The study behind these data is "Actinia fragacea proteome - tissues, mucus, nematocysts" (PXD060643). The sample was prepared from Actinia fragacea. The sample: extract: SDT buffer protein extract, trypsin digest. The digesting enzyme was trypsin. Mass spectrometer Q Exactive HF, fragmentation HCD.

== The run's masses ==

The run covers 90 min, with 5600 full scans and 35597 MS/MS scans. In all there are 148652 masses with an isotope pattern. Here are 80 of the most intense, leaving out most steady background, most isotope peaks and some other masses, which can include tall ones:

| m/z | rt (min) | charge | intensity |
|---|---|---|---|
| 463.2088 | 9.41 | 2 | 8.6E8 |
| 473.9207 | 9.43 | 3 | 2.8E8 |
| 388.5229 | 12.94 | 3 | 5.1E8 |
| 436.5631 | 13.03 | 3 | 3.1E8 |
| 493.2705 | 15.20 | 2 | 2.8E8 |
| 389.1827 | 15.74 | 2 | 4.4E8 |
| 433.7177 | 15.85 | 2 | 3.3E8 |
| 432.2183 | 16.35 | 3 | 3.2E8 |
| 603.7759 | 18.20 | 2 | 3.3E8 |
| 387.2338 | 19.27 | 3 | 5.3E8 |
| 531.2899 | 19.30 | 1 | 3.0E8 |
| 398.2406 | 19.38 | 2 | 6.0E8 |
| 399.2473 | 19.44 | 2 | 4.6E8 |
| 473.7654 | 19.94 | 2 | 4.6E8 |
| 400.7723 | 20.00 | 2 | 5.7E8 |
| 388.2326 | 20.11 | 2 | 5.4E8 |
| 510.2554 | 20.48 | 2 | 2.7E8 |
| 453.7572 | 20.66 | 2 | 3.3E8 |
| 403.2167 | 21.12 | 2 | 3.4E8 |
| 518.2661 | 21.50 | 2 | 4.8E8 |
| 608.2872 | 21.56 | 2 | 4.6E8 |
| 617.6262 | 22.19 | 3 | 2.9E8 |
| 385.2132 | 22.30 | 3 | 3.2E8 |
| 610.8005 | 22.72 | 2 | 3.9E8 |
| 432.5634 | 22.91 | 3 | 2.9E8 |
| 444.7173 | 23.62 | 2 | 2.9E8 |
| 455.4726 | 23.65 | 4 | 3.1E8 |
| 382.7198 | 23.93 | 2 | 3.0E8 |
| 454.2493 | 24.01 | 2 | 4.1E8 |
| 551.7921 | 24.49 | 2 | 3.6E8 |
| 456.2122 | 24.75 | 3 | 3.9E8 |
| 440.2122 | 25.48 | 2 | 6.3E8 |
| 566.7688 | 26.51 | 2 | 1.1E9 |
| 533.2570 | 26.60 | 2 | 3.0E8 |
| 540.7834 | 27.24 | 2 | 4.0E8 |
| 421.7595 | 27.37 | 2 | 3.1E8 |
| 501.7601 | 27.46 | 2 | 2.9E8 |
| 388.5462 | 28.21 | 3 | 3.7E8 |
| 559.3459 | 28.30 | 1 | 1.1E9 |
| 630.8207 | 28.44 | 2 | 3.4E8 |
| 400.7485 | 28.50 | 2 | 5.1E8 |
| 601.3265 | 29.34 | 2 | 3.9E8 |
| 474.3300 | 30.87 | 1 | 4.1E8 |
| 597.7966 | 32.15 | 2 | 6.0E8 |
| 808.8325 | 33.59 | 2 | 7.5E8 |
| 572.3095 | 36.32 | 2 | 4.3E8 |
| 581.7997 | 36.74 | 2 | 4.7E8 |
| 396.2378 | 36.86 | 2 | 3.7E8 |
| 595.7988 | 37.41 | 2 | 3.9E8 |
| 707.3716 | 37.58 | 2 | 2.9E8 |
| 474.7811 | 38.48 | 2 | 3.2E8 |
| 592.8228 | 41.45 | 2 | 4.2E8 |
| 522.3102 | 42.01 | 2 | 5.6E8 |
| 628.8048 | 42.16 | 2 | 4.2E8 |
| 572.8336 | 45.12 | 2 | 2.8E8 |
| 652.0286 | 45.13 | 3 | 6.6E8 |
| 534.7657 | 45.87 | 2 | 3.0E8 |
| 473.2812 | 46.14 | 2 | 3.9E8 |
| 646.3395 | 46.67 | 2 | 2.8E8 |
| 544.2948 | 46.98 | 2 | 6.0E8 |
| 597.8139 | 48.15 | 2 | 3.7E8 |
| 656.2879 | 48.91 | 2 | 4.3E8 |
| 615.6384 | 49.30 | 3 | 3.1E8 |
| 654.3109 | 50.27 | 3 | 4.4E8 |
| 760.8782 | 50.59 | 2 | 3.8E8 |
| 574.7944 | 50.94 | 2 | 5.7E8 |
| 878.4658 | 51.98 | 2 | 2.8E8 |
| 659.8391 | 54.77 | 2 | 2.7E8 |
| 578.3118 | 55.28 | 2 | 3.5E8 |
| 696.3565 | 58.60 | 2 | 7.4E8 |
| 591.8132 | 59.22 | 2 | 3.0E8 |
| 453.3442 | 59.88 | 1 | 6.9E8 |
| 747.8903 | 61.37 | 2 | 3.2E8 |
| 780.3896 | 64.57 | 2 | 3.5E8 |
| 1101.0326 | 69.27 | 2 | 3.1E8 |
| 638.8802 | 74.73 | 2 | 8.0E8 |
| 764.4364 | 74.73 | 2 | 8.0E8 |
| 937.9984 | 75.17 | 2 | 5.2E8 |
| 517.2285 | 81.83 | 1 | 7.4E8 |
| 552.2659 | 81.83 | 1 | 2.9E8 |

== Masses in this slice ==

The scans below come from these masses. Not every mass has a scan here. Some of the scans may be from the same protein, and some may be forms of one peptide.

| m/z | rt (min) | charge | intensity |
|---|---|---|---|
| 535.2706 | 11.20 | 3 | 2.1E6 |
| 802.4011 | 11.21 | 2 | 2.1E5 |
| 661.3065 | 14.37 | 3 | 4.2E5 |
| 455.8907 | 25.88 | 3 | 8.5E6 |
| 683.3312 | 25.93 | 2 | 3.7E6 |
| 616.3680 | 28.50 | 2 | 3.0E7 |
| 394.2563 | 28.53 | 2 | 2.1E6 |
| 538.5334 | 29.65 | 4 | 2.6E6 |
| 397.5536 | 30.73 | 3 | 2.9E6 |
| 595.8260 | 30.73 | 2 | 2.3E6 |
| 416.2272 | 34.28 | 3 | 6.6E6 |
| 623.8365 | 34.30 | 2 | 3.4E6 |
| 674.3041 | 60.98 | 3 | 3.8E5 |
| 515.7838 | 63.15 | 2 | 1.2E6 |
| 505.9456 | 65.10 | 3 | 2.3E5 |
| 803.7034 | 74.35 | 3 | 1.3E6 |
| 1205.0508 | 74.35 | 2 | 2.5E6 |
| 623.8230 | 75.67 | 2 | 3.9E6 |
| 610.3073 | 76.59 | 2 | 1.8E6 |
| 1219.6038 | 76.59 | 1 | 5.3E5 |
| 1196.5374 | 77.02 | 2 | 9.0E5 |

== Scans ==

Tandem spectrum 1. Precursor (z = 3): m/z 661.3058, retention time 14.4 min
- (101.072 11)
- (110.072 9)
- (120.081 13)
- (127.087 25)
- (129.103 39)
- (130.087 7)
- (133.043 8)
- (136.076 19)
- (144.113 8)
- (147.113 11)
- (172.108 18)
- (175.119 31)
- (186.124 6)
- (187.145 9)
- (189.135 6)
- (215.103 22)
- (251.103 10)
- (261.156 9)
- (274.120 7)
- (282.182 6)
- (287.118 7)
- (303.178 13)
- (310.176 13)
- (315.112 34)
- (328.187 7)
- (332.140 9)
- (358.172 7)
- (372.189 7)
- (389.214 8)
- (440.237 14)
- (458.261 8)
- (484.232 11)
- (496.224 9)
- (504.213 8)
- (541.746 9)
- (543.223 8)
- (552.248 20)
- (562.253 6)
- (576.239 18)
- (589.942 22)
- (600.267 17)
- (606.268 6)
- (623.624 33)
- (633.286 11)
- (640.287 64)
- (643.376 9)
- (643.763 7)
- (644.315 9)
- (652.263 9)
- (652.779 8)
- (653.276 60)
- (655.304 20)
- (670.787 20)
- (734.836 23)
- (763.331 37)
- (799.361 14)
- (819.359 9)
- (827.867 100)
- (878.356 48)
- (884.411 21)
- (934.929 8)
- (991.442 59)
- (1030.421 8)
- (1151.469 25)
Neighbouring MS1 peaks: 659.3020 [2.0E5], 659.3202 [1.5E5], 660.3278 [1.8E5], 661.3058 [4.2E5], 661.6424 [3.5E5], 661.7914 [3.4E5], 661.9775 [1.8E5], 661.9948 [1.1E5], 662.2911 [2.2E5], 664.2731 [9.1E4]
Labelled peaks: 175.119 -> y1+ +R; 484.232 -> y10++; 541.746 -> y11++ +D; 606.268 -> y12++ +E; 670.787 -> y13++ +E; 734.836 -> y14++ +K; 799.361 -> y15++ +E; 827.867 -> y16++ +G; 552.248 -> y16+++; 884.411 -> y17++ +L; 589.942 -> y17+++; 934.929 -> y18++ +T; 623.624 -> y18+++; 215.103 -> b2+ +(+42.01)-AT; 328.187 -> b3+ +L; 819.359 -> y16-NH3++; 310.176 -> b3-H2O+; 655.304 -> precursor-H2O+++
Shortlist:
1. (+42.01)-ATLGEKEEDRGSSSSSGSR, 99%
Protein: Protein YIPF3 (LOC116306429, A0A6P8IYV5, Actinia tenebrosa)

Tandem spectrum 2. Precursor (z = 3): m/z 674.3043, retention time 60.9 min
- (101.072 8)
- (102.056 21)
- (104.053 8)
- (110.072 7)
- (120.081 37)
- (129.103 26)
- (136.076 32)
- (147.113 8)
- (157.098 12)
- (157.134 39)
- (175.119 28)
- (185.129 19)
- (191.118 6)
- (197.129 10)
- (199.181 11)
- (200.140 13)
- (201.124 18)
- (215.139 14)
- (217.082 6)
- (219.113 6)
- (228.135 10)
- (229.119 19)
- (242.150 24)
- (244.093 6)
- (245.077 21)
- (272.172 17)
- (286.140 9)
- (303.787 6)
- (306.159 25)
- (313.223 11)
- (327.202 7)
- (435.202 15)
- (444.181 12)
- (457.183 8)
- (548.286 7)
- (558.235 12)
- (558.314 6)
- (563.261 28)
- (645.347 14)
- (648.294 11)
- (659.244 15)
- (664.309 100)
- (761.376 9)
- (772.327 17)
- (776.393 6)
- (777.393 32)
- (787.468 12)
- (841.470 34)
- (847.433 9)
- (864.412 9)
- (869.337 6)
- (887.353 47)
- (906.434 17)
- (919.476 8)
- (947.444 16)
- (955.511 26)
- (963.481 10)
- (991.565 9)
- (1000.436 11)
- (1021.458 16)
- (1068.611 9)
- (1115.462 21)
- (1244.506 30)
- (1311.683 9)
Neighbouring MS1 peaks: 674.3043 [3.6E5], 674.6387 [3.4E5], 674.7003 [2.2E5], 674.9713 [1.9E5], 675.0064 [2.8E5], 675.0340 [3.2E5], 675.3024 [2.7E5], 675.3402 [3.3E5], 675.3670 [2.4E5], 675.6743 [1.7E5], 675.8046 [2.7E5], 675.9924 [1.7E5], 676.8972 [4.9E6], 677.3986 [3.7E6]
Labelled peaks: 175.119 -> y1+ +R; 306.159 -> y2+ +M; 435.202 -> y3+ +E; 563.261 -> y4+ +Q; 664.309 -> y5+ +T; 777.393 -> y6+ +I; 906.434 -> y7+ +E; 1021.458 -> y8+ +D; 457.183 -> b4+; 659.244 -> b6+ +SD; 772.327 -> b7+ +I; 887.353 -> b8+ +D; 444.181 -> b8++; 1000.436 -> b9+ +L; 1115.462 -> b10+ +D; 558.235 -> b10++; 1244.506 -> b11+ +E; 869.337 -> b8-H2O+; 197.129 -> internal IT-H2O; 201.124 -> internal DI-CO; 215.139 -> internal IT; 217.082 -> internal DE-CO; 229.119 -> internal DI; 245.077 -> internal DE; 101.072 -> immonium Q; 102.056 -> immonium E; 104.053 -> immonium M; 110.072 -> immonium H; 120.081 -> immonium F
Shortlist:
1. FGDHSDIDLDEITQEMR, 99%
Protein: Actin-depolymerizing factor 3-like (LOC116290673, A0A6P8HLX2, Actinia tenebrosa)

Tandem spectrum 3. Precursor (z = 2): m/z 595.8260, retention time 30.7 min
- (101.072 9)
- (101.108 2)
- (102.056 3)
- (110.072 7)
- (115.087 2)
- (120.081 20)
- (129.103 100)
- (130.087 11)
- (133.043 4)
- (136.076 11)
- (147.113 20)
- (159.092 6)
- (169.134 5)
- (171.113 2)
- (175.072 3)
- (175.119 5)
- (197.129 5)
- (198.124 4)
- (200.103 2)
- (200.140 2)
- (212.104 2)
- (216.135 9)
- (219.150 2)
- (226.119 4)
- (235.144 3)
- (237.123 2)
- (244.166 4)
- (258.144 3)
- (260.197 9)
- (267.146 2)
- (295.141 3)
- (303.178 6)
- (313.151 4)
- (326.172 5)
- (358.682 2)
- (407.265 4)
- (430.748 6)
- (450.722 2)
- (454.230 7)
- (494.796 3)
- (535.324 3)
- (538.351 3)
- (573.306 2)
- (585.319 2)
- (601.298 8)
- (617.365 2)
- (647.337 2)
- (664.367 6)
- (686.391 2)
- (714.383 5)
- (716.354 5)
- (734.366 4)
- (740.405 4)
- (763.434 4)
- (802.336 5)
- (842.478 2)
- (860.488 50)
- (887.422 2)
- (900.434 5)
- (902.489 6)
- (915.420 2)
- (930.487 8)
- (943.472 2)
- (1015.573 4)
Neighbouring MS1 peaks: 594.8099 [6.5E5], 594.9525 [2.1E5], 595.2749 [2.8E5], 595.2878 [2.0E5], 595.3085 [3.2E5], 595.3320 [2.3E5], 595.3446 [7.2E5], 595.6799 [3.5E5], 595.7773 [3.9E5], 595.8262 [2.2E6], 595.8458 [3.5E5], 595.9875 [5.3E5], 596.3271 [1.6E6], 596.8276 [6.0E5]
Labelled peaks: 147.113 -> y1+ +K; 260.197 -> y2+ +L; 407.265 -> y3+ +F; 535.324 -> y4+ +Q; 664.367 -> y5+ +E; 763.434 -> y6+ +V; 860.488 -> y7+ +P; 430.748 -> y7++; 494.796 -> y8++ +K; 129.103 -> y1-H2O+; 130.087 -> y1-NH3+; 647.337 -> y5-NH3+; 842.478 -> y7-H2O+; 313.151 -> b3-H2O+; 175.072 -> a2+; 326.172 -> internal PVE; 454.230 -> internal PVEQ; 601.298 -> internal PVEQF; 714.383 -> internal PVEQFL; 101.072 -> immonium Q; 101.108 -> immonium K; 102.056 -> immonium E; 120.081 -> immonium F
Shortlist:
1. DSKPVEQFLK, 99%
Protein: Uncharacterized protein LOC116297793 (LOC116297793, A0A6P8IB26, Actinia tenebrosa)

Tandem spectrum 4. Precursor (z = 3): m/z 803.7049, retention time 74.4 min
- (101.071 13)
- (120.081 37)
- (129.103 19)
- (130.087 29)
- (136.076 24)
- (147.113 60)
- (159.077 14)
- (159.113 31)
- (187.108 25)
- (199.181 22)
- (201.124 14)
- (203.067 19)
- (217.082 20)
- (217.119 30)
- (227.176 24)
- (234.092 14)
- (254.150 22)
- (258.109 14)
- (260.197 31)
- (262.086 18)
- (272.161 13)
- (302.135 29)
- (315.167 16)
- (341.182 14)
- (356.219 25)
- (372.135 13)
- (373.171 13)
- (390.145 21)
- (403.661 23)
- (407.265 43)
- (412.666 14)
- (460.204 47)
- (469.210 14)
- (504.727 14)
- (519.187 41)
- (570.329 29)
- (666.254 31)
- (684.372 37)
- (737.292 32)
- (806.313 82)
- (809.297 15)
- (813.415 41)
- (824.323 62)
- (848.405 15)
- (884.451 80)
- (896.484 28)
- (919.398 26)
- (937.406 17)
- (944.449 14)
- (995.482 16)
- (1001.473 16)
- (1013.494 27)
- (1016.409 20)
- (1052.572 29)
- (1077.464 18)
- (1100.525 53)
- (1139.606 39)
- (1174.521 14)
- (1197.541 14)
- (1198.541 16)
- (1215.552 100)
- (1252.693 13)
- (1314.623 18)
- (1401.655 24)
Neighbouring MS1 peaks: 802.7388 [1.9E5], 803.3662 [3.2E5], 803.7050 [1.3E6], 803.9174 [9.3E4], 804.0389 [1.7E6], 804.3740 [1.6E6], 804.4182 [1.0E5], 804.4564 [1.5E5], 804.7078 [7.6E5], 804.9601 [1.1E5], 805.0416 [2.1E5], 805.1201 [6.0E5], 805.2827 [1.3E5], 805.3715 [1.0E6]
Labelled peaks: 147.113 -> y1+ +K; 260.197 -> y2+ +I; 407.265 -> y3+ +F; 570.329 -> y4+ +Y; 684.372 -> y5+ +N; 813.415 -> y6+ +E; 884.451 -> y7+ +A; 1013.494 -> y8+ +E; 1100.525 -> y9+ +S; 1215.552 -> y10+ +D; 1314.623 -> y11+ +V; 1401.655 -> y12+ +S; 262.086 -> b2+ +C(+57.02)T; 390.145 -> b3+ +Q; 519.187 -> b4+ +E; 666.254 -> b5+ +F; 737.292 -> b6+ +A; 824.323 -> b7+ +S; 937.406 -> b8+ +L; 129.103 -> y1-H2O+; 130.087 -> y1-NH3+; 995.482 -> y8-H2O+; 1197.541 -> y10-H2O+; 1001.473 -> y18-H2O++; 372.135 -> b3-H2O+; 806.313 -> b7-H2O+; 919.398 -> b8-H2O+; 1077.464 -> b10-H2O+; 234.092 -> a2+; 159.077 -> internal AS; 159.113 -> internal SV-CO; 187.108 -> internal SV; 201.124 -> internal SL; 203.067 -> internal DS; 217.082 -> internal SE; 254.150 -> internal ASL-H2O; 258.109 -> internal QE; 272.161 -> internal ASL; 302.135 -> internal SVD; 373.171 -> internal ASVD; 101.071 -> immonium Q; 120.081 -> immonium F; 136.076 -> immonium Y; 1198.541 -> y10-H2O+ 13C
Shortlist:
1. C(+57.02)TQEFASLASVDSEAENYFIK, 99%
Protein: Uncharacterized protein LOC116297793 (LOC116297793, A0A6P8IB26, Actinia tenebrosa)

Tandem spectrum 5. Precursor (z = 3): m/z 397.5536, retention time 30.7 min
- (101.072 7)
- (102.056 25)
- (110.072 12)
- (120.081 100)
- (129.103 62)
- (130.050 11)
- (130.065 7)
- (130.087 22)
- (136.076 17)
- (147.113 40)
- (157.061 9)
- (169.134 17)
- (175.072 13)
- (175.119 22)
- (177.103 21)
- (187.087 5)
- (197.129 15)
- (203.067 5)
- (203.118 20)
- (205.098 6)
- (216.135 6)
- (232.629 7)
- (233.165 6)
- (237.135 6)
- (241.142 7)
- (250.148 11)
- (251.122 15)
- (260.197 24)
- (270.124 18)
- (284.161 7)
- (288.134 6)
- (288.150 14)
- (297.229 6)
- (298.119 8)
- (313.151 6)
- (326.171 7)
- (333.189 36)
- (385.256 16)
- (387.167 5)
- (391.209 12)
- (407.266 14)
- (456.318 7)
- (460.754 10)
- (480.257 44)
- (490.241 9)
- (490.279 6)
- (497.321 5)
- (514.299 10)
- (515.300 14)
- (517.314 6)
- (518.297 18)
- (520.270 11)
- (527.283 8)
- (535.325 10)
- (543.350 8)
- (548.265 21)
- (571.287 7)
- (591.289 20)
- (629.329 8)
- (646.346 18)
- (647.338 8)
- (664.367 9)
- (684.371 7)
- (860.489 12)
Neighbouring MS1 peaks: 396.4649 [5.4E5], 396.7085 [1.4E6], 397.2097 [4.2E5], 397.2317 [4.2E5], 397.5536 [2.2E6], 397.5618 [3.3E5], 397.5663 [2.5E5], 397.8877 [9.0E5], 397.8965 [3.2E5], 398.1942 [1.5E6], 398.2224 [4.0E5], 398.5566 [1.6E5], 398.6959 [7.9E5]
The same neutral mass as scan 3, in a different charge state and at about the same time. Recurring here: that scan's y1+, y2+, y3+, y4+, y5+ and y7+.
Labelled peaks: 147.113 -> y1+ +K; 260.197 -> y2+ +L; 407.266 -> y3+ +F; 535.325 -> y4+ +Q; 664.367 -> y5+ +E; 860.489 -> y7+ +PV; 203.067 -> b2+ +DS; 527.283 -> b5+ +KPV; 129.103 -> y1-H2O+; 130.087 -> y1-NH3+; 517.314 -> y4-H2O+; 518.297 -> y4-NH3+; 647.338 -> y5-NH3+; 313.151 -> b3-H2O+; 175.072 -> a2+; 326.171 -> internal PVE; 101.072 -> immonium Q; 102.056 -> immonium E; 120.081 -> immonium F
Shortlist:
1. DSKPVEQFLK, 99%
Protein: Uncharacterized protein LOC116297793 (LOC116297793, A0A6P8IB26, Actinia tenebrosa)

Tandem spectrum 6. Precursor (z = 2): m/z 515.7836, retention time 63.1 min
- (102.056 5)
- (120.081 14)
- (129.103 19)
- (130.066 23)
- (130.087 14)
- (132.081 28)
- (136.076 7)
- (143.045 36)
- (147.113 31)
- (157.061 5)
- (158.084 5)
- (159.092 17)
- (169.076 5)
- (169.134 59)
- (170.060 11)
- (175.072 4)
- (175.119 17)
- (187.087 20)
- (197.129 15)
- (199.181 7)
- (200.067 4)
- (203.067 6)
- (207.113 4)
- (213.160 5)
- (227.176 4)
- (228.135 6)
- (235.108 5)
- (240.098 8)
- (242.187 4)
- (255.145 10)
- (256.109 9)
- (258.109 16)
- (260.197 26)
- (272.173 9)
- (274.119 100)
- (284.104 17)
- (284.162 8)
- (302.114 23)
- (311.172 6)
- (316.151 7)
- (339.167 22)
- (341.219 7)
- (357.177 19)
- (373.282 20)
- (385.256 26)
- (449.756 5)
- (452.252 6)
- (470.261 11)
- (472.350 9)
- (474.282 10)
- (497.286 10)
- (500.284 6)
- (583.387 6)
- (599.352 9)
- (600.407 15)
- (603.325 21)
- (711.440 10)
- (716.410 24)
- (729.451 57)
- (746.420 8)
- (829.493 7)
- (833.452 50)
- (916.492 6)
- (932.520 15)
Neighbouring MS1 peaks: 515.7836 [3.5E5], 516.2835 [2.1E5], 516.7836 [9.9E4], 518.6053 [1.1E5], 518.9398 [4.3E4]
Labelled peaks: 147.113 -> y1+ +K; 260.197 -> y2+ +L; 373.282 -> y3+ +L; 472.350 -> y4+ +V; 600.407 -> y5+ +Q; 729.451 -> y6+ +E; 302.114 -> b2+ +DW; 129.103 -> y1-H2O+; 130.087 -> y1-NH3+; 242.187 -> y2-H2O+; 583.387 -> y5-NH3+; 711.440 -> y6-H2O+; 449.756 -> y7-NH3++; 284.104 -> b2-H2O+; 274.119 -> a2+; 339.167 -> internal EQV-H2O; 341.219 -> internal QVL; 357.177 -> internal EQV; 470.261 -> internal EQVL; 102.056 -> immonium E; 159.092 -> immonium W
Shortlist:
1. DWEQVLLK, 99%
Protein: Probable S-adenosylmethionine-dependent methyltransferase At5g38780 isoform X1 (LOC116292085, A0A6P8HRC1, Actinia tenebrosa)
Likely co-fragmented peptide: SDIIEWLR [z=2] - 175.119 -> y1+; 203.067 -> b2+; 316.151 -> b3+; 474.282 -> y3+; 603.325 -> y4+; 716.410 -> y5+; 829.493 -> y6+

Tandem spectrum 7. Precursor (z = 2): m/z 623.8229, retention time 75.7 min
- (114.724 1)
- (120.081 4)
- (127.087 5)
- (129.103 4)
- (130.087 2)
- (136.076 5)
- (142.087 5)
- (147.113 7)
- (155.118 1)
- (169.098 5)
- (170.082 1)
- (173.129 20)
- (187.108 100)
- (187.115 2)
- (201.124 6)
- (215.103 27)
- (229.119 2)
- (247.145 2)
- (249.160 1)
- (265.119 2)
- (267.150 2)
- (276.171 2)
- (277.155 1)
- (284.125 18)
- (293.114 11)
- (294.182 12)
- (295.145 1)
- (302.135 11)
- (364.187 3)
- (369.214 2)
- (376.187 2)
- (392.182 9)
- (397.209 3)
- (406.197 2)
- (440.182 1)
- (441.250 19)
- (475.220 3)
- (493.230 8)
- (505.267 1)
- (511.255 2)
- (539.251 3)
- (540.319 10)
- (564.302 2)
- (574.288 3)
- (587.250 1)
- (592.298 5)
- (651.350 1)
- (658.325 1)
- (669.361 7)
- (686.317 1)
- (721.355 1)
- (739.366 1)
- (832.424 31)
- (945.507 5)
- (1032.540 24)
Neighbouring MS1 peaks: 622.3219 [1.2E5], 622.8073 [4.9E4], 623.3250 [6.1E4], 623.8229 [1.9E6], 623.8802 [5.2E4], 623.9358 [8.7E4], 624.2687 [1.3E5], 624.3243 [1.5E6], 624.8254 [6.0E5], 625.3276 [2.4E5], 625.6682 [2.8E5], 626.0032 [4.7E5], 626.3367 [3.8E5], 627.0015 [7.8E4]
Labelled peaks: 147.113 -> y1+ +K; 294.182 -> y2+ +F; 441.250 -> y3+ +F; 540.319 -> y4+ +V; 669.361 -> y5+ +E; 832.424 -> y6+ +Y; 945.507 -> y7+ +I; 1032.540 -> y8+ +S; 215.103 -> b2+ +DV; 302.135 -> b3+ +S; 129.103 -> y1-H2O+; 130.087 -> y1-NH3+; 276.171 -> y2-H2O+; 277.155 -> y2-NH3+; 651.350 -> y5-H2O+; 284.125 -> b3-H2O+; 397.209 -> b4-H2O+; 187.108 -> a2+; 173.129 -> internal SI-CO; 201.124 -> internal SI; 229.119 -> internal EV; 247.145 -> internal VF; 265.119 -> internal YE-CO; 267.150 -> internal FF-CO; 293.114 -> internal YE; 295.145 -> internal FF; 364.187 -> internal SIY; 376.187 -> internal EVF; 392.182 -> internal YEV; 406.197 -> internal IYE; 493.230 -> internal SIYE; 505.267 -> internal IYEV; 539.251 -> internal YEVF; 120.081 -> immonium F; 136.076 -> immonium Y
Shortlist:
1. DVSIYEVFFK, 99%
Protein: Uncharacterized protein LOC116297793 (LOC116297793, A0A6P8IB26, Actinia tenebrosa)

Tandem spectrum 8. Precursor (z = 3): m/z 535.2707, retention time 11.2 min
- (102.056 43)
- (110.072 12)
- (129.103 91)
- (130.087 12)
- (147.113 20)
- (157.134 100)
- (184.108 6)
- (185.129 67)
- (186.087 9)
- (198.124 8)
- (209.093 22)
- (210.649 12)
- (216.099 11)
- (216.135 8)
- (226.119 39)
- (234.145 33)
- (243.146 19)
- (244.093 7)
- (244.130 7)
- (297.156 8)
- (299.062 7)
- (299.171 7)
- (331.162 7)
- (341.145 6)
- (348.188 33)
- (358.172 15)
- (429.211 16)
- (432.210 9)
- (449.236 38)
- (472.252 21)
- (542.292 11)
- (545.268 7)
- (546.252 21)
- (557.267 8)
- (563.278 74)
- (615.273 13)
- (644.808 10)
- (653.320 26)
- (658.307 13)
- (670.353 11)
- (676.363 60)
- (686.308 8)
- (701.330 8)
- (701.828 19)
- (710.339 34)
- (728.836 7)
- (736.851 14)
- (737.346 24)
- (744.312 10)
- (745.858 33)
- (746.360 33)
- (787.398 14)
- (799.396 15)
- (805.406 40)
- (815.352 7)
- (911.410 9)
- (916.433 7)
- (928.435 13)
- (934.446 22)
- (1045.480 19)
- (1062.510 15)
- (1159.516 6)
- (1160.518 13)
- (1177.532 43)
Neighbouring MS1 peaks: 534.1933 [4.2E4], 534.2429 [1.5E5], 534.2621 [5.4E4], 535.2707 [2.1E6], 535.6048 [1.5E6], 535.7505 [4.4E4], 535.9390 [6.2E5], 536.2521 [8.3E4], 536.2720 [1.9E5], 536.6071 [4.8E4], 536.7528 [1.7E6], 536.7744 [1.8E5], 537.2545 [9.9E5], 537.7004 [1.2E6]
Labelled peaks: 147.113 -> y1+ +K; 234.145 -> y2+ +S; 348.188 -> y3+ +N; 449.236 -> y4+ +T; 563.278 -> y5+ +N; 676.363 -> y6+ +L; 805.406 -> y7+ +E; 934.446 -> y8+ +E; 1062.510 -> y9+ +Q; 1177.532 -> y10+ +D; 653.320 -> y11++ +K; 710.339 -> y12++ +N; 745.858 -> y13++ +A; 185.129 -> b2+ +LA; 299.171 -> b3+ +N; 542.292 -> b5+ +KD; 670.353 -> b6+ +Q; 799.396 -> b7+ +E; 928.435 -> b8+ +E; 129.103 -> y1-H2O+; 130.087 -> y1-NH3+; 216.135 -> y2-H2O+; 331.162 -> y3-NH3+; 432.210 -> y4-NH3+; 545.268 -> y5-H2O+; 546.252 -> y5-NH3+; 787.398 -> y7-H2O+; 916.433 -> y8-H2O+; 1045.480 -> y9-NH3+; 1159.516 -> y10-H2O+; 1160.518 -> y10-NH3+; 644.808 -> y11-NH3++; 701.330 -> y12-H2O++; 701.828 -> y12-NH3++; 736.851 -> y13-H2O++; 737.346 -> y13-NH3++; 911.410 -> b8-NH3+; 157.134 -> a2+; 186.087 -> internal AN; 216.099 -> internal NT; 243.146 -> internal NK; 244.093 -> internal DQ; 244.130 -> internal KD; 358.172 -> internal NKD; 429.211 -> internal ANKD; 102.056 -> immonium E; 746.360 -> y13++ 13C
Shortlist:
1. LANKDQEELNTNSK, 99%
Protein: Uncharacterized protein LOC116297793 (LOC116297793, A0A6P8IB26, Actinia tenebrosa)

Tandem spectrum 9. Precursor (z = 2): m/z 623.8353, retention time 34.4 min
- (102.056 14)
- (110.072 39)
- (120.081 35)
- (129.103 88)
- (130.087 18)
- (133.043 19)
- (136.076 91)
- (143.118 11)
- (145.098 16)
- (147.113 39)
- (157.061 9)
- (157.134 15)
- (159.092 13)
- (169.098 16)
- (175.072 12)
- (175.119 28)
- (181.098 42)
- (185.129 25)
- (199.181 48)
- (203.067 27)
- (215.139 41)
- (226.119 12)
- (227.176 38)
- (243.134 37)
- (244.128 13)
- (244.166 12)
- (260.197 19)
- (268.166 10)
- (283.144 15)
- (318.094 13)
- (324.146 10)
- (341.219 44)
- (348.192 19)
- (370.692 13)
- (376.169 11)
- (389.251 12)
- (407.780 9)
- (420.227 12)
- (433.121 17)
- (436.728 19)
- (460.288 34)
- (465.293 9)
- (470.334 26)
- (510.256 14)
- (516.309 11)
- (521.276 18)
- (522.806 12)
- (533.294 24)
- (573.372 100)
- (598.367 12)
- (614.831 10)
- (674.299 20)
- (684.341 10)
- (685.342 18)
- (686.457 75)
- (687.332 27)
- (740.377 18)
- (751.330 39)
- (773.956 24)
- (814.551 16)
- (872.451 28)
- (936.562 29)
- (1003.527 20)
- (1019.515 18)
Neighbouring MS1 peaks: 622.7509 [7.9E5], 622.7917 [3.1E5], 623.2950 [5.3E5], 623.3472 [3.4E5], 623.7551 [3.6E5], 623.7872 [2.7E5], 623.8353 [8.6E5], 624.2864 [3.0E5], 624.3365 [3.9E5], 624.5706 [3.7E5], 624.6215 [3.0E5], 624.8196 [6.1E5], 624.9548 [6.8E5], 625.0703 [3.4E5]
Labelled peaks: 175.119 -> y1+ +R; 389.251 -> y3+ +TI; 460.288 -> y4+ +A; 573.372 -> y5+ +L; 686.457 -> y6+ +I; 814.551 -> y7+ +K; 407.780 -> y7++; 465.293 -> y8++ +D; 522.806 -> y9++ +D; 203.067 -> b2+ +SD; 318.094 -> b3+ +D; 433.121 -> b4+ +D; 674.299 -> b6+ +KI; 175.072 -> a2+; 614.831 -> precursor-H2O++
Shortlist:
1. SDDDKILATIR, 99%
Protein: Uncharacterized protein LOC116297793 (LOC116297793, A0A6P8IB26, Actinia tenebrosa)

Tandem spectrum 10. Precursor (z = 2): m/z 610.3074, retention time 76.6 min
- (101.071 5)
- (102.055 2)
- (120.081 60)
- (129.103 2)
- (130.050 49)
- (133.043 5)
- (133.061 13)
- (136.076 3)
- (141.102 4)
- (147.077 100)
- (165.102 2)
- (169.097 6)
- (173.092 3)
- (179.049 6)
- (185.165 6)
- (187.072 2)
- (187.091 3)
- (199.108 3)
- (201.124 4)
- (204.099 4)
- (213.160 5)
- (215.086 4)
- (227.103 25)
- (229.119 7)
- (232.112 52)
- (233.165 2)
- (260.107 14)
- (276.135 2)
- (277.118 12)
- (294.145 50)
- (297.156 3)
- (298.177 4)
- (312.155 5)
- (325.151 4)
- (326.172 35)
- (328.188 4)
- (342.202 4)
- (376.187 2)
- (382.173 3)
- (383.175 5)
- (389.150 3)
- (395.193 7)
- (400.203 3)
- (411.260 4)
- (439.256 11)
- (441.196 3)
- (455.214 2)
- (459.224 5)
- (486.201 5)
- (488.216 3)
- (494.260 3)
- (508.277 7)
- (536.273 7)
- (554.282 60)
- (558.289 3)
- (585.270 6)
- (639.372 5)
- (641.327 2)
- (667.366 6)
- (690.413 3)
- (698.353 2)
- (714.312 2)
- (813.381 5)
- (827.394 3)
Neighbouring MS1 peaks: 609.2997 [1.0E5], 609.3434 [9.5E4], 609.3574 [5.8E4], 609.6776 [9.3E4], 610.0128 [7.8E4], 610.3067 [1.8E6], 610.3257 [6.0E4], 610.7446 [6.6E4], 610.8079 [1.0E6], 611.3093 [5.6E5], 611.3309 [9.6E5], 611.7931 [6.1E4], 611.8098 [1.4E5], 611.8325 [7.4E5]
Labelled peaks: 147.077 -> y1+ +Q; 294.145 -> y2+ +F; 260.107 -> b2+ +C(+57.02)V; 486.201 -> b4+ +PE; 585.270 -> b5+ +V; 698.353 -> b6+ +L; 813.381 -> b7+ +D; 130.050 -> y1-NH3+; 276.135 -> y2-H2O+; 277.118 -> y2-NH3+; 133.043 -> a1+; 232.112 -> a2+; 185.165 -> internal VL-CO; 199.108 -> internal PE-CO; 201.124 -> internal EV-CO; 213.160 -> internal VL; 227.103 -> internal PE; 229.119 -> internal EV; 326.172 -> internal VPE; 328.188 -> internal VLD; 342.202 -> internal EVL; 376.187 -> internal DIF; 439.256 -> internal PEVL; 554.282 -> internal PEVLD; 667.366 -> internal PEVLDI; 101.071 -> immonium Q; 102.055 -> immonium E; 120.081 -> immonium F
Shortlist:
1. C(+57.02)VPEVLDIFQ, 98%
Protein: Actin-depolymerizing factor 3-like (LOC116290673, A0A6P8HLX2, Actinia tenebrosa)

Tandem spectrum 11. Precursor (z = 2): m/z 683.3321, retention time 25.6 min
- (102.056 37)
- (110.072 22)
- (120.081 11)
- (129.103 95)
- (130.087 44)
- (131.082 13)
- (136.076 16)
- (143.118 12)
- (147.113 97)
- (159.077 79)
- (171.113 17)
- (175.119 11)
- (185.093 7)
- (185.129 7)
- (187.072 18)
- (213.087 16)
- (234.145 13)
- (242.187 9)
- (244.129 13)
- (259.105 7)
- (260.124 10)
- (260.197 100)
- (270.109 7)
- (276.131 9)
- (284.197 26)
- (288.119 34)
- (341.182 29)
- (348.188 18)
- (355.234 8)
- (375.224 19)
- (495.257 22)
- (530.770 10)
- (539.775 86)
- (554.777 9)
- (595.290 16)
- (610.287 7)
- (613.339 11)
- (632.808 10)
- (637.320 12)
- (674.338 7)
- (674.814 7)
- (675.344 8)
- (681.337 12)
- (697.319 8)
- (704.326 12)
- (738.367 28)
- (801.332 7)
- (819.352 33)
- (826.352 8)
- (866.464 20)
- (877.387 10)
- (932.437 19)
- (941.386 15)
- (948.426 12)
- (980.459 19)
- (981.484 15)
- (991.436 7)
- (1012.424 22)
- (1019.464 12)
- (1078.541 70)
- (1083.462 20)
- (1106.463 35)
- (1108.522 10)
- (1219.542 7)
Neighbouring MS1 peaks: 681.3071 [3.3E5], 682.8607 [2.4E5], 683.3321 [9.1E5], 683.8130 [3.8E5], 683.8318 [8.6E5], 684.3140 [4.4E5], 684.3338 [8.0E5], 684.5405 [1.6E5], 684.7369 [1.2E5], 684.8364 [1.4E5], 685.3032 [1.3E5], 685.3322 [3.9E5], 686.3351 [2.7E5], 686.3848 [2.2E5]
Labelled peaks: 147.113 -> y1+ +K; 260.197 -> y2+ +L; 375.224 -> y3+ +D; 637.320 -> y5+ +FD; 738.367 -> y6+ +T; 866.464 -> y7+ +K; 981.484 -> y8+ +D; 1078.541 -> y9+ +P; 539.775 -> y9++; 632.808 -> y11++ +GE; 159.077 -> b2+ +TG; 288.119 -> b3+ +E; 991.436 -> b9+; 1106.463 -> b10+ +D; 1219.542 -> b11+ +L; 129.103 -> y1-H2O+; 130.087 -> y1-NH3+; 242.187 -> y2-H2O+; 530.770 -> y9-H2O++; 595.290 -> y10-H2O++; 270.109 -> b3-H2O+; 131.082 -> a2+; 260.124 -> a3+; 674.814 -> precursor-NH3++; 185.093 -> internal PD-CO; 187.072 -> internal GE; 213.087 -> internal PD; 244.129 -> internal DK; 341.182 -> internal PDK; 704.326 -> internal PDKTFD; 102.056 -> immonium E; 120.081 -> immonium F
Shortlist:
1. TGEPDKTFDDLK, 99%
Protein: Actin-depolymerizing factor 3-like (LOC116290673, A0A6P8HLX2, Actinia tenebrosa)
Likely co-fragmented peptide: GLLAADESTGTM(+15.99)GK [z=2] - 171.113 -> b2+; 284.197 -> b3+; 355.234 -> b4+; 610.287 -> y6+; 697.319 -> y7+; 941.386 -> y9+; 1012.424 -> y10+; 1083.462 -> y11+

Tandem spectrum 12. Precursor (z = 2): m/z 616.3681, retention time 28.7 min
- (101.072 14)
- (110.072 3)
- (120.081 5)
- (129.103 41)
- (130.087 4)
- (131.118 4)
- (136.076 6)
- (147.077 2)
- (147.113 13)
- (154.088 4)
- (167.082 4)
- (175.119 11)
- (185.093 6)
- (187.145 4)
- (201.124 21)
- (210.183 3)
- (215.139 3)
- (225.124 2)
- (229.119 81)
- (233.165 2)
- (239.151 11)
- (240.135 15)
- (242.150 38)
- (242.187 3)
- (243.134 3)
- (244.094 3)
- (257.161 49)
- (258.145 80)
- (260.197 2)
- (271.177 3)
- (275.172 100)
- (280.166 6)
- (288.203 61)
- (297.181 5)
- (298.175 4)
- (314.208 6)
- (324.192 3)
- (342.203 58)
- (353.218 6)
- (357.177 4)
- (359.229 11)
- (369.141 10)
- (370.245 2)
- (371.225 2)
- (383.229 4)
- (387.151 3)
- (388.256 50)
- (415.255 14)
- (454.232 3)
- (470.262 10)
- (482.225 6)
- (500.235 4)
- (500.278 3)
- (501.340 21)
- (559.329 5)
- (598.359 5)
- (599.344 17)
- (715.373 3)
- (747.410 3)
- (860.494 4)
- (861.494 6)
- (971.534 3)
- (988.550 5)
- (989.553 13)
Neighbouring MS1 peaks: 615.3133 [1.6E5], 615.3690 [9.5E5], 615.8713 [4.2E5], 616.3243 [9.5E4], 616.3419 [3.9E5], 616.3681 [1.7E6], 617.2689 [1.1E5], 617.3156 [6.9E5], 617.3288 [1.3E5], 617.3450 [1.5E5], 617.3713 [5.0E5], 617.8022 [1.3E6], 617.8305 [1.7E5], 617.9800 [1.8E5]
Labelled peaks: -
Shortlist: none found

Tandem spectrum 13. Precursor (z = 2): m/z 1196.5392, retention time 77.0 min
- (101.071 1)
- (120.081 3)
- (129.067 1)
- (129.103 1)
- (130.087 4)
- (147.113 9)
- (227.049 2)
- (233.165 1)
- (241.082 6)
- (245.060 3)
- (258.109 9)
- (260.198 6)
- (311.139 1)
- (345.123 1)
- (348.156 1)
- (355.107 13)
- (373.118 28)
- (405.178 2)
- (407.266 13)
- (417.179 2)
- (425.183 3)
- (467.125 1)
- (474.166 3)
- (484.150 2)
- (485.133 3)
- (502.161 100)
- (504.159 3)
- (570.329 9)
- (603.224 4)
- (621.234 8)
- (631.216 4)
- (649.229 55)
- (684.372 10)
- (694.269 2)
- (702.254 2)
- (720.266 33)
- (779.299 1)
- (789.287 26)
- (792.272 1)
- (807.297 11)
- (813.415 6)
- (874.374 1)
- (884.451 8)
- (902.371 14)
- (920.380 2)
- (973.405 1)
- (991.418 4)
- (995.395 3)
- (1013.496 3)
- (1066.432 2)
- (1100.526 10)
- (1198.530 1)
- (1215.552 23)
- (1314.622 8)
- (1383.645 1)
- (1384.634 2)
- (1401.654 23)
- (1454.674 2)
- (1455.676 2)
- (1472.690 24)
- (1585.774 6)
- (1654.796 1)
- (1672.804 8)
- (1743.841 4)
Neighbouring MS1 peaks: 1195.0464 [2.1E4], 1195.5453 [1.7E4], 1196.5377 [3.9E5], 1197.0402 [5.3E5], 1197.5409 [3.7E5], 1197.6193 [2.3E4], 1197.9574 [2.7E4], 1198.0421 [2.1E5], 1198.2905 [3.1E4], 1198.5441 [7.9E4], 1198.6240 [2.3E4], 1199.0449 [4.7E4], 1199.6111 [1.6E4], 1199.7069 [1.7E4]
Compared with scan 4, the neutral mass is about 17.03 Da lighter. The peaks in common include that scan's y5+, y6+, y7+, y8+, y9+, y10+, y11+ and y12+. Moved by the same mass: scan 4's b2+ to 245.060, b3+ to 373.118, b4+ to 502.161, b5+ to 649.229, b6+ to 720.266.
Labelled peaks: 147.113 -> y1+ +K; 260.198 -> y2+ +I; 407.266 -> y3+ +F; 570.329 -> y4+ +Y; 684.372 -> y5+ +N; 813.415 -> y6+ +E; 884.451 -> y7+ +A; 1013.496 -> y8+ +E; 1100.526 -> y9+ +S; 1215.552 -> y10+ +D; 1314.622 -> y11+ +V; 1401.654 -> y12+ +S; 1472.690 -> y13+ +A; 1585.774 -> y14+ +L; 1672.804 -> y15+ +S; 1743.841 -> y16+ +A; 245.060 -> b2+ +C(+39.99)T; 373.118 -> b3+ +Q; 502.161 -> b4+ +E; 649.229 -> b5+ +F; 720.266 -> b6+ +A; 807.297 -> b7+ +S; 920.380 -> b8+ +L; 991.418 -> b9+ +A; 129.103 -> y1-H2O+; 130.087 -> y1-NH3+; 1198.530 -> y10-NH3+; 1383.645 -> y12-H2O+; 1384.634 -> y12-NH3+; 1454.674 -> y13-H2O+; 1455.676 -> y13-NH3+; 1654.796 -> y15-H2O+; 227.049 -> b2-H2O+; 355.107 -> b3-H2O+; 484.150 -> b4-H2O+; 485.133 -> b4-NH3+; 631.216 -> b5-H2O+; 702.254 -> b6-H2O+; 789.287 -> b7-H2O+; 902.371 -> b8-H2O+; 973.405 -> b9-H2O+; 345.123 -> a3+; 474.166 -> a4+; 621.234 -> a5+; 779.299 -> a7+; 258.109 -> internal QE; 311.139 -> internal YF; 348.156 -> internal EFA; 405.178 -> internal QEF; 425.183 -> internal NYF; 101.071 -> immonium Q; 120.081 -> immonium F
Shortlist:
1. C(+39.99)TQEFASLASVDSEAENYFIK, 75%
2. another sequence or form, 25%
Protein: Uncharacterized protein LOC116297793 (LOC116297793, A0A6P8IB26, Actinia tenebrosa), if the peptide is right

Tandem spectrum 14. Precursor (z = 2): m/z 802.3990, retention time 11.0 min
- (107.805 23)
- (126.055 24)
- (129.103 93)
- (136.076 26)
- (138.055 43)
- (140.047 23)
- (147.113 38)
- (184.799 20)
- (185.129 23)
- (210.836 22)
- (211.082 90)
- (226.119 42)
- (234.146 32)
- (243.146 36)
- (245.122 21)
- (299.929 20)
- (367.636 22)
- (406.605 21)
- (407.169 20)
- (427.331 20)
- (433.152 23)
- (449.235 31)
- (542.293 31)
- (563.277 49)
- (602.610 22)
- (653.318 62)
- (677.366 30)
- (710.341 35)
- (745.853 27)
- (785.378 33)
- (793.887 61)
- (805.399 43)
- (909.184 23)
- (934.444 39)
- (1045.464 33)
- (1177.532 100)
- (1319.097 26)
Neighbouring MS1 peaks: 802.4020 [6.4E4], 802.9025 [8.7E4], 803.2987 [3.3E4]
Same neutral mass as scan 8, in a different charge state and at about the same time. The peaks in common include scan 8's y4+, y5+, y7+, y8+, y10+, y11++, y12++ and y13++.
Labelled peaks: 147.113 -> y1+ +K; 234.146 -> y2+ +S; 449.235 -> y4+ +TN; 563.277 -> y5+ +N; 805.399 -> y7+ +EL; 934.444 -> y8+ +E; 1177.532 -> y10+ +DQ; 653.318 -> y11++ +K; 710.341 -> y12++ +N; 745.853 -> y13++ +A; 185.129 -> b2+ +LA; 542.293 -> b5+ +NKD; 129.103 -> y1-H2O+; 1045.464 -> y9-NH3+; 793.887 -> precursor-NH3++; 243.146 -> internal NK
Shortlist:
1. LANKDQEELNTNSK, 99%
Protein: Uncharacterized protein LOC116297793 (LOC116297793, A0A6P8IB26, Actinia tenebrosa)

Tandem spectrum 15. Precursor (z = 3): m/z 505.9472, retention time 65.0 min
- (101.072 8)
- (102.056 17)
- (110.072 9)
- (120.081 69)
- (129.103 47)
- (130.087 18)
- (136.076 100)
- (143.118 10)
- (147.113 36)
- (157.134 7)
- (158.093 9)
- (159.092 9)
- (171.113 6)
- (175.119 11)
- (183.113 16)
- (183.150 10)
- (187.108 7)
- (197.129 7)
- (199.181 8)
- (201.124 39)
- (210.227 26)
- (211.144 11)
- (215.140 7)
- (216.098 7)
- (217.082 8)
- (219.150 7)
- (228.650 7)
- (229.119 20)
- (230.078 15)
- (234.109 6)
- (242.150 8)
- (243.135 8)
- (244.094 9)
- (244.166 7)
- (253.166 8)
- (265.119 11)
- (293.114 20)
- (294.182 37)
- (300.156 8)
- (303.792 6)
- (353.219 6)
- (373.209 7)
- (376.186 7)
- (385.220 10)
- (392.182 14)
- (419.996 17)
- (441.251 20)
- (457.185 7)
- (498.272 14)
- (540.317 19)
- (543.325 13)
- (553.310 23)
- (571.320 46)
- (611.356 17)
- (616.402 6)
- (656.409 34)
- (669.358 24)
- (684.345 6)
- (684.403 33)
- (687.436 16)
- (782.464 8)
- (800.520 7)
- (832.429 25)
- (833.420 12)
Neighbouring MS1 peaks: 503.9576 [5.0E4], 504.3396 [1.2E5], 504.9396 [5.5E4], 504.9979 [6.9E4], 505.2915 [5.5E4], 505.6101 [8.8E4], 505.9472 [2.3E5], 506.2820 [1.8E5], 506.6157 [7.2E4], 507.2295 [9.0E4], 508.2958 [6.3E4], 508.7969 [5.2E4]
Relative to scan 7, the neutral mass is about 269.19 Da heavier. The peaks in common include scan 7's y1+, y2+, y3+, y4+, y5+ and y6+. Moved by the same mass: that scan's b3+ to 571.320 (b5+ here).
Labelled peaks: 147.113 -> y1+ +K; 294.182 -> y2+ +F; 441.251 -> y3+ +F; 540.317 -> y4+ +V; 669.358 -> y5+ +E; 832.429 -> y6+ +Y; 385.220 -> b3+ +LRD; 571.320 -> b5+ +VS; 684.403 -> b6+ +I; 129.103 -> y1-H2O+; 130.087 -> y1-NH3+; 253.166 -> b2-NH3+; 553.310 -> b5-H2O+; 543.325 -> a5+; 656.409 -> a6+; 183.113 -> internal SI-H2O; 187.108 -> internal VS; 201.124 -> internal SI; 229.119 -> internal EV; 265.119 -> internal YE-CO; 293.114 -> internal YE; 376.186 -> internal EVF; 392.182 -> internal YEV; 102.056 -> immonium E; 120.081 -> immonium F; 136.076 -> immonium Y
Shortlist:
1. LRDVSIYEVFFK, 99%
Protein: Uncharacterized protein LOC116297793 (LOC116297793, A0A6P8IB26, Actinia tenebrosa)

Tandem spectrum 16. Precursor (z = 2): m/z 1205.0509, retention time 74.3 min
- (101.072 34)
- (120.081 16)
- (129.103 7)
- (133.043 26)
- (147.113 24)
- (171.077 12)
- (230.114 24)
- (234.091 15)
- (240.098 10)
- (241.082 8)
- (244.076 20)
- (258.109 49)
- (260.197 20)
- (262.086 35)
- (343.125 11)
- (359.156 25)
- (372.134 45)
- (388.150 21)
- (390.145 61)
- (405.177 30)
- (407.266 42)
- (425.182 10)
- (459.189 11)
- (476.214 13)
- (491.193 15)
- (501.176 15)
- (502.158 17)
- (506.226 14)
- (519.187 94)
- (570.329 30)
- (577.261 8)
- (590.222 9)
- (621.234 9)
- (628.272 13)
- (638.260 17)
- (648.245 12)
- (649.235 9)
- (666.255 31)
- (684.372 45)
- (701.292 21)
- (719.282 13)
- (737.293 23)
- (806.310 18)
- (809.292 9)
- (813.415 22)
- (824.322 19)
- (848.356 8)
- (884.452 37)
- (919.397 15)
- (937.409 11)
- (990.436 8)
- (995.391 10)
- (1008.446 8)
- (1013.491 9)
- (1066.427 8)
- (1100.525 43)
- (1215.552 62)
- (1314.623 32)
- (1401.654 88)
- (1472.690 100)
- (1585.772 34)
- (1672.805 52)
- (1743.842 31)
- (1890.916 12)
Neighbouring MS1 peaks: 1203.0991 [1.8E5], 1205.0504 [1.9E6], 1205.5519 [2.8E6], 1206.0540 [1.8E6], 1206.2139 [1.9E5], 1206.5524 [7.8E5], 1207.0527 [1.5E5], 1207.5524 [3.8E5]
Same neutral mass as scan 4, in a different charge state and at about the same time. Recurring here: scan 4's y5+, y6+, y7+, y8+, y9+, y10+, y11+ and y12+.
Labelled peaks: 147.113 -> y1+ +K; 260.197 -> y2+ +I; 407.266 -> y3+ +F; 570.329 -> y4+ +Y; 684.372 -> y5+ +N; 813.415 -> y6+ +E; 884.452 -> y7+ +A; 1013.491 -> y8+ +E; 1100.525 -> y9+ +S; 1215.552 -> y10+ +D; 1314.623 -> y11+ +V; 1401.654 -> y12+ +S; 1472.690 -> y13+ +A; 1585.772 -> y14+ +L; 1672.805 -> y15+ +S; 1743.842 -> y16+ +A; 1890.916 -> y17+ +F; 262.086 -> b2+ +C(+57.02)T; 390.145 -> b3+ +Q; 519.187 -> b4+ +E; 666.255 -> b5+ +F; 737.293 -> b6+ +A; 824.322 -> b7+ +S; 937.409 -> b8+ +L; 1008.446 -> b9+ +A; 129.103 -> y1-H2O+; 244.076 -> b2-H2O+; 372.134 -> b3-H2O+; 501.176 -> b4-H2O+; 502.158 -> b4-NH3+; 648.245 -> b5-H2O+; 649.235 -> b5-NH3+; 719.282 -> b6-H2O+; 806.310 -> b7-H2O+; 919.397 -> b8-H2O+; 990.436 -> b9-H2O+; 133.043 -> a1+; 234.091 -> a2+; 491.193 -> a4+; 638.260 -> a5+; 230.114 -> internal TQ; 240.098 -> internal QE-H2O; 258.109 -> internal QE; 359.156 -> internal TQE; 405.177 -> internal QEF; 425.182 -> internal NYF; 476.214 -> internal QEFA; 506.226 -> internal TQEF; 101.072 -> immonium Q; 120.081 -> immonium F
Shortlist:
1. C(+57.02)TQEFASLASVDSEAENYFIK, 99%
Protein: Uncharacterized protein LOC116297793 (LOC116297793, A0A6P8IB26, Actinia tenebrosa)

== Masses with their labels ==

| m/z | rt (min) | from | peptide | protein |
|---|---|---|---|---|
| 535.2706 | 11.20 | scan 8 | LANKDQEELNTNSK | Uncharacterized protein LOC116297793 (A0A6P8IB26) |
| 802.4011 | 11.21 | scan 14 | LANKDQEELNTNSK | Uncharacterized protein LOC116297793 (A0A6P8IB26) |
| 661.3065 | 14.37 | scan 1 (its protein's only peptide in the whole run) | (+42.01)-ATLGEKEEDRGSSSSSGSR | Protein YIPF3 (A0A6P8IYV5) (rests on one peptide) |
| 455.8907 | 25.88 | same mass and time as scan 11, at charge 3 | TGEPDKTFDDLK | Actin-depolymerizing factor 3-like (A0A6P8HLX2) |
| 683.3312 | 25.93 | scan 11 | TGEPDKTFDDLK | Actin-depolymerizing factor 3-like (A0A6P8HLX2) |
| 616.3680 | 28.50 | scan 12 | unassigned | - |
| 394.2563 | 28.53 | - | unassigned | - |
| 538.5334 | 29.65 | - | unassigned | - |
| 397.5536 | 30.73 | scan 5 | DSKPVEQFLK | Uncharacterized protein LOC116297793 (A0A6P8IB26) |
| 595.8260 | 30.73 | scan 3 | DSKPVEQFLK | Uncharacterized protein LOC116297793 (A0A6P8IB26) |
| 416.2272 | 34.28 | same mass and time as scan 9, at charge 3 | SDDDKILATIR | Uncharacterized protein LOC116297793 (A0A6P8IB26) |
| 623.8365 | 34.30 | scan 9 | SDDDKILATIR | Uncharacterized protein LOC116297793 (A0A6P8IB26) |
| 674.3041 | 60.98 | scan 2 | FGDHSDIDLDEITQEMR | Actin-depolymerizing factor 3-like (A0A6P8HLX2) |
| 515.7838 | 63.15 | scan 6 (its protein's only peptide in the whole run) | DWEQVLLK | Probable S-adenosylmethionine-dependent methyltransferase At5g38780 isoform X1 (A0A6P8HRC1) (rests on one peptide) |
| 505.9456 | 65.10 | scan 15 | LRDVSIYEVFFK | Uncharacterized protein LOC116297793 (A0A6P8IB26) |
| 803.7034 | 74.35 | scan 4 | C(+57.02)TQEFASLASVDSEAENYFIK | Uncharacterized protein LOC116297793 (A0A6P8IB26) |
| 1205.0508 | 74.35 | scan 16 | C(+57.02)TQEFASLASVDSEAENYFIK | Uncharacterized protein LOC116297793 (A0A6P8IB26) |
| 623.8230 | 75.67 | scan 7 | DVSIYEVFFK | Uncharacterized protein LOC116297793 (A0A6P8IB26) |
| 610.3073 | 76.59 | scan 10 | C(+57.02)VPEVLDIFQ | Actin-depolymerizing factor 3-like (A0A6P8HLX2) |
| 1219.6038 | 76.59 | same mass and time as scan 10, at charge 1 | C(+57.02)VPEVLDIFQ | Actin-depolymerizing factor 3-like (A0A6P8HLX2) |
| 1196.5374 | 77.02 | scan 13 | C(+39.99)TQEFASLASVDSEAENYFIK (uncertain) | Uncharacterized protein LOC116297793 (A0A6P8IB26), if the peptide is right |

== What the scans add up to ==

- Scans 2, 10 and 11: 3 peptides of Actin-depolymerizing factor 3-like (LOC116290673, A0A6P8HLX2, Actinia tenebrosa). These scans cover residues 8-17, 44-55 and 124-140 of its 144 residues.
- Scans 3, 4, 5, 7, 8, 9, 14, 15 and 16: 6 peptides of Uncharacterized protein LOC116297793 (LOC116297793, A0A6P8IB26, Actinia tenebrosa). These scans cover residues 53-62, 97-110, 239-259, 334-345 and 395-405 of its 865 residues. Scan 13 may belong here too.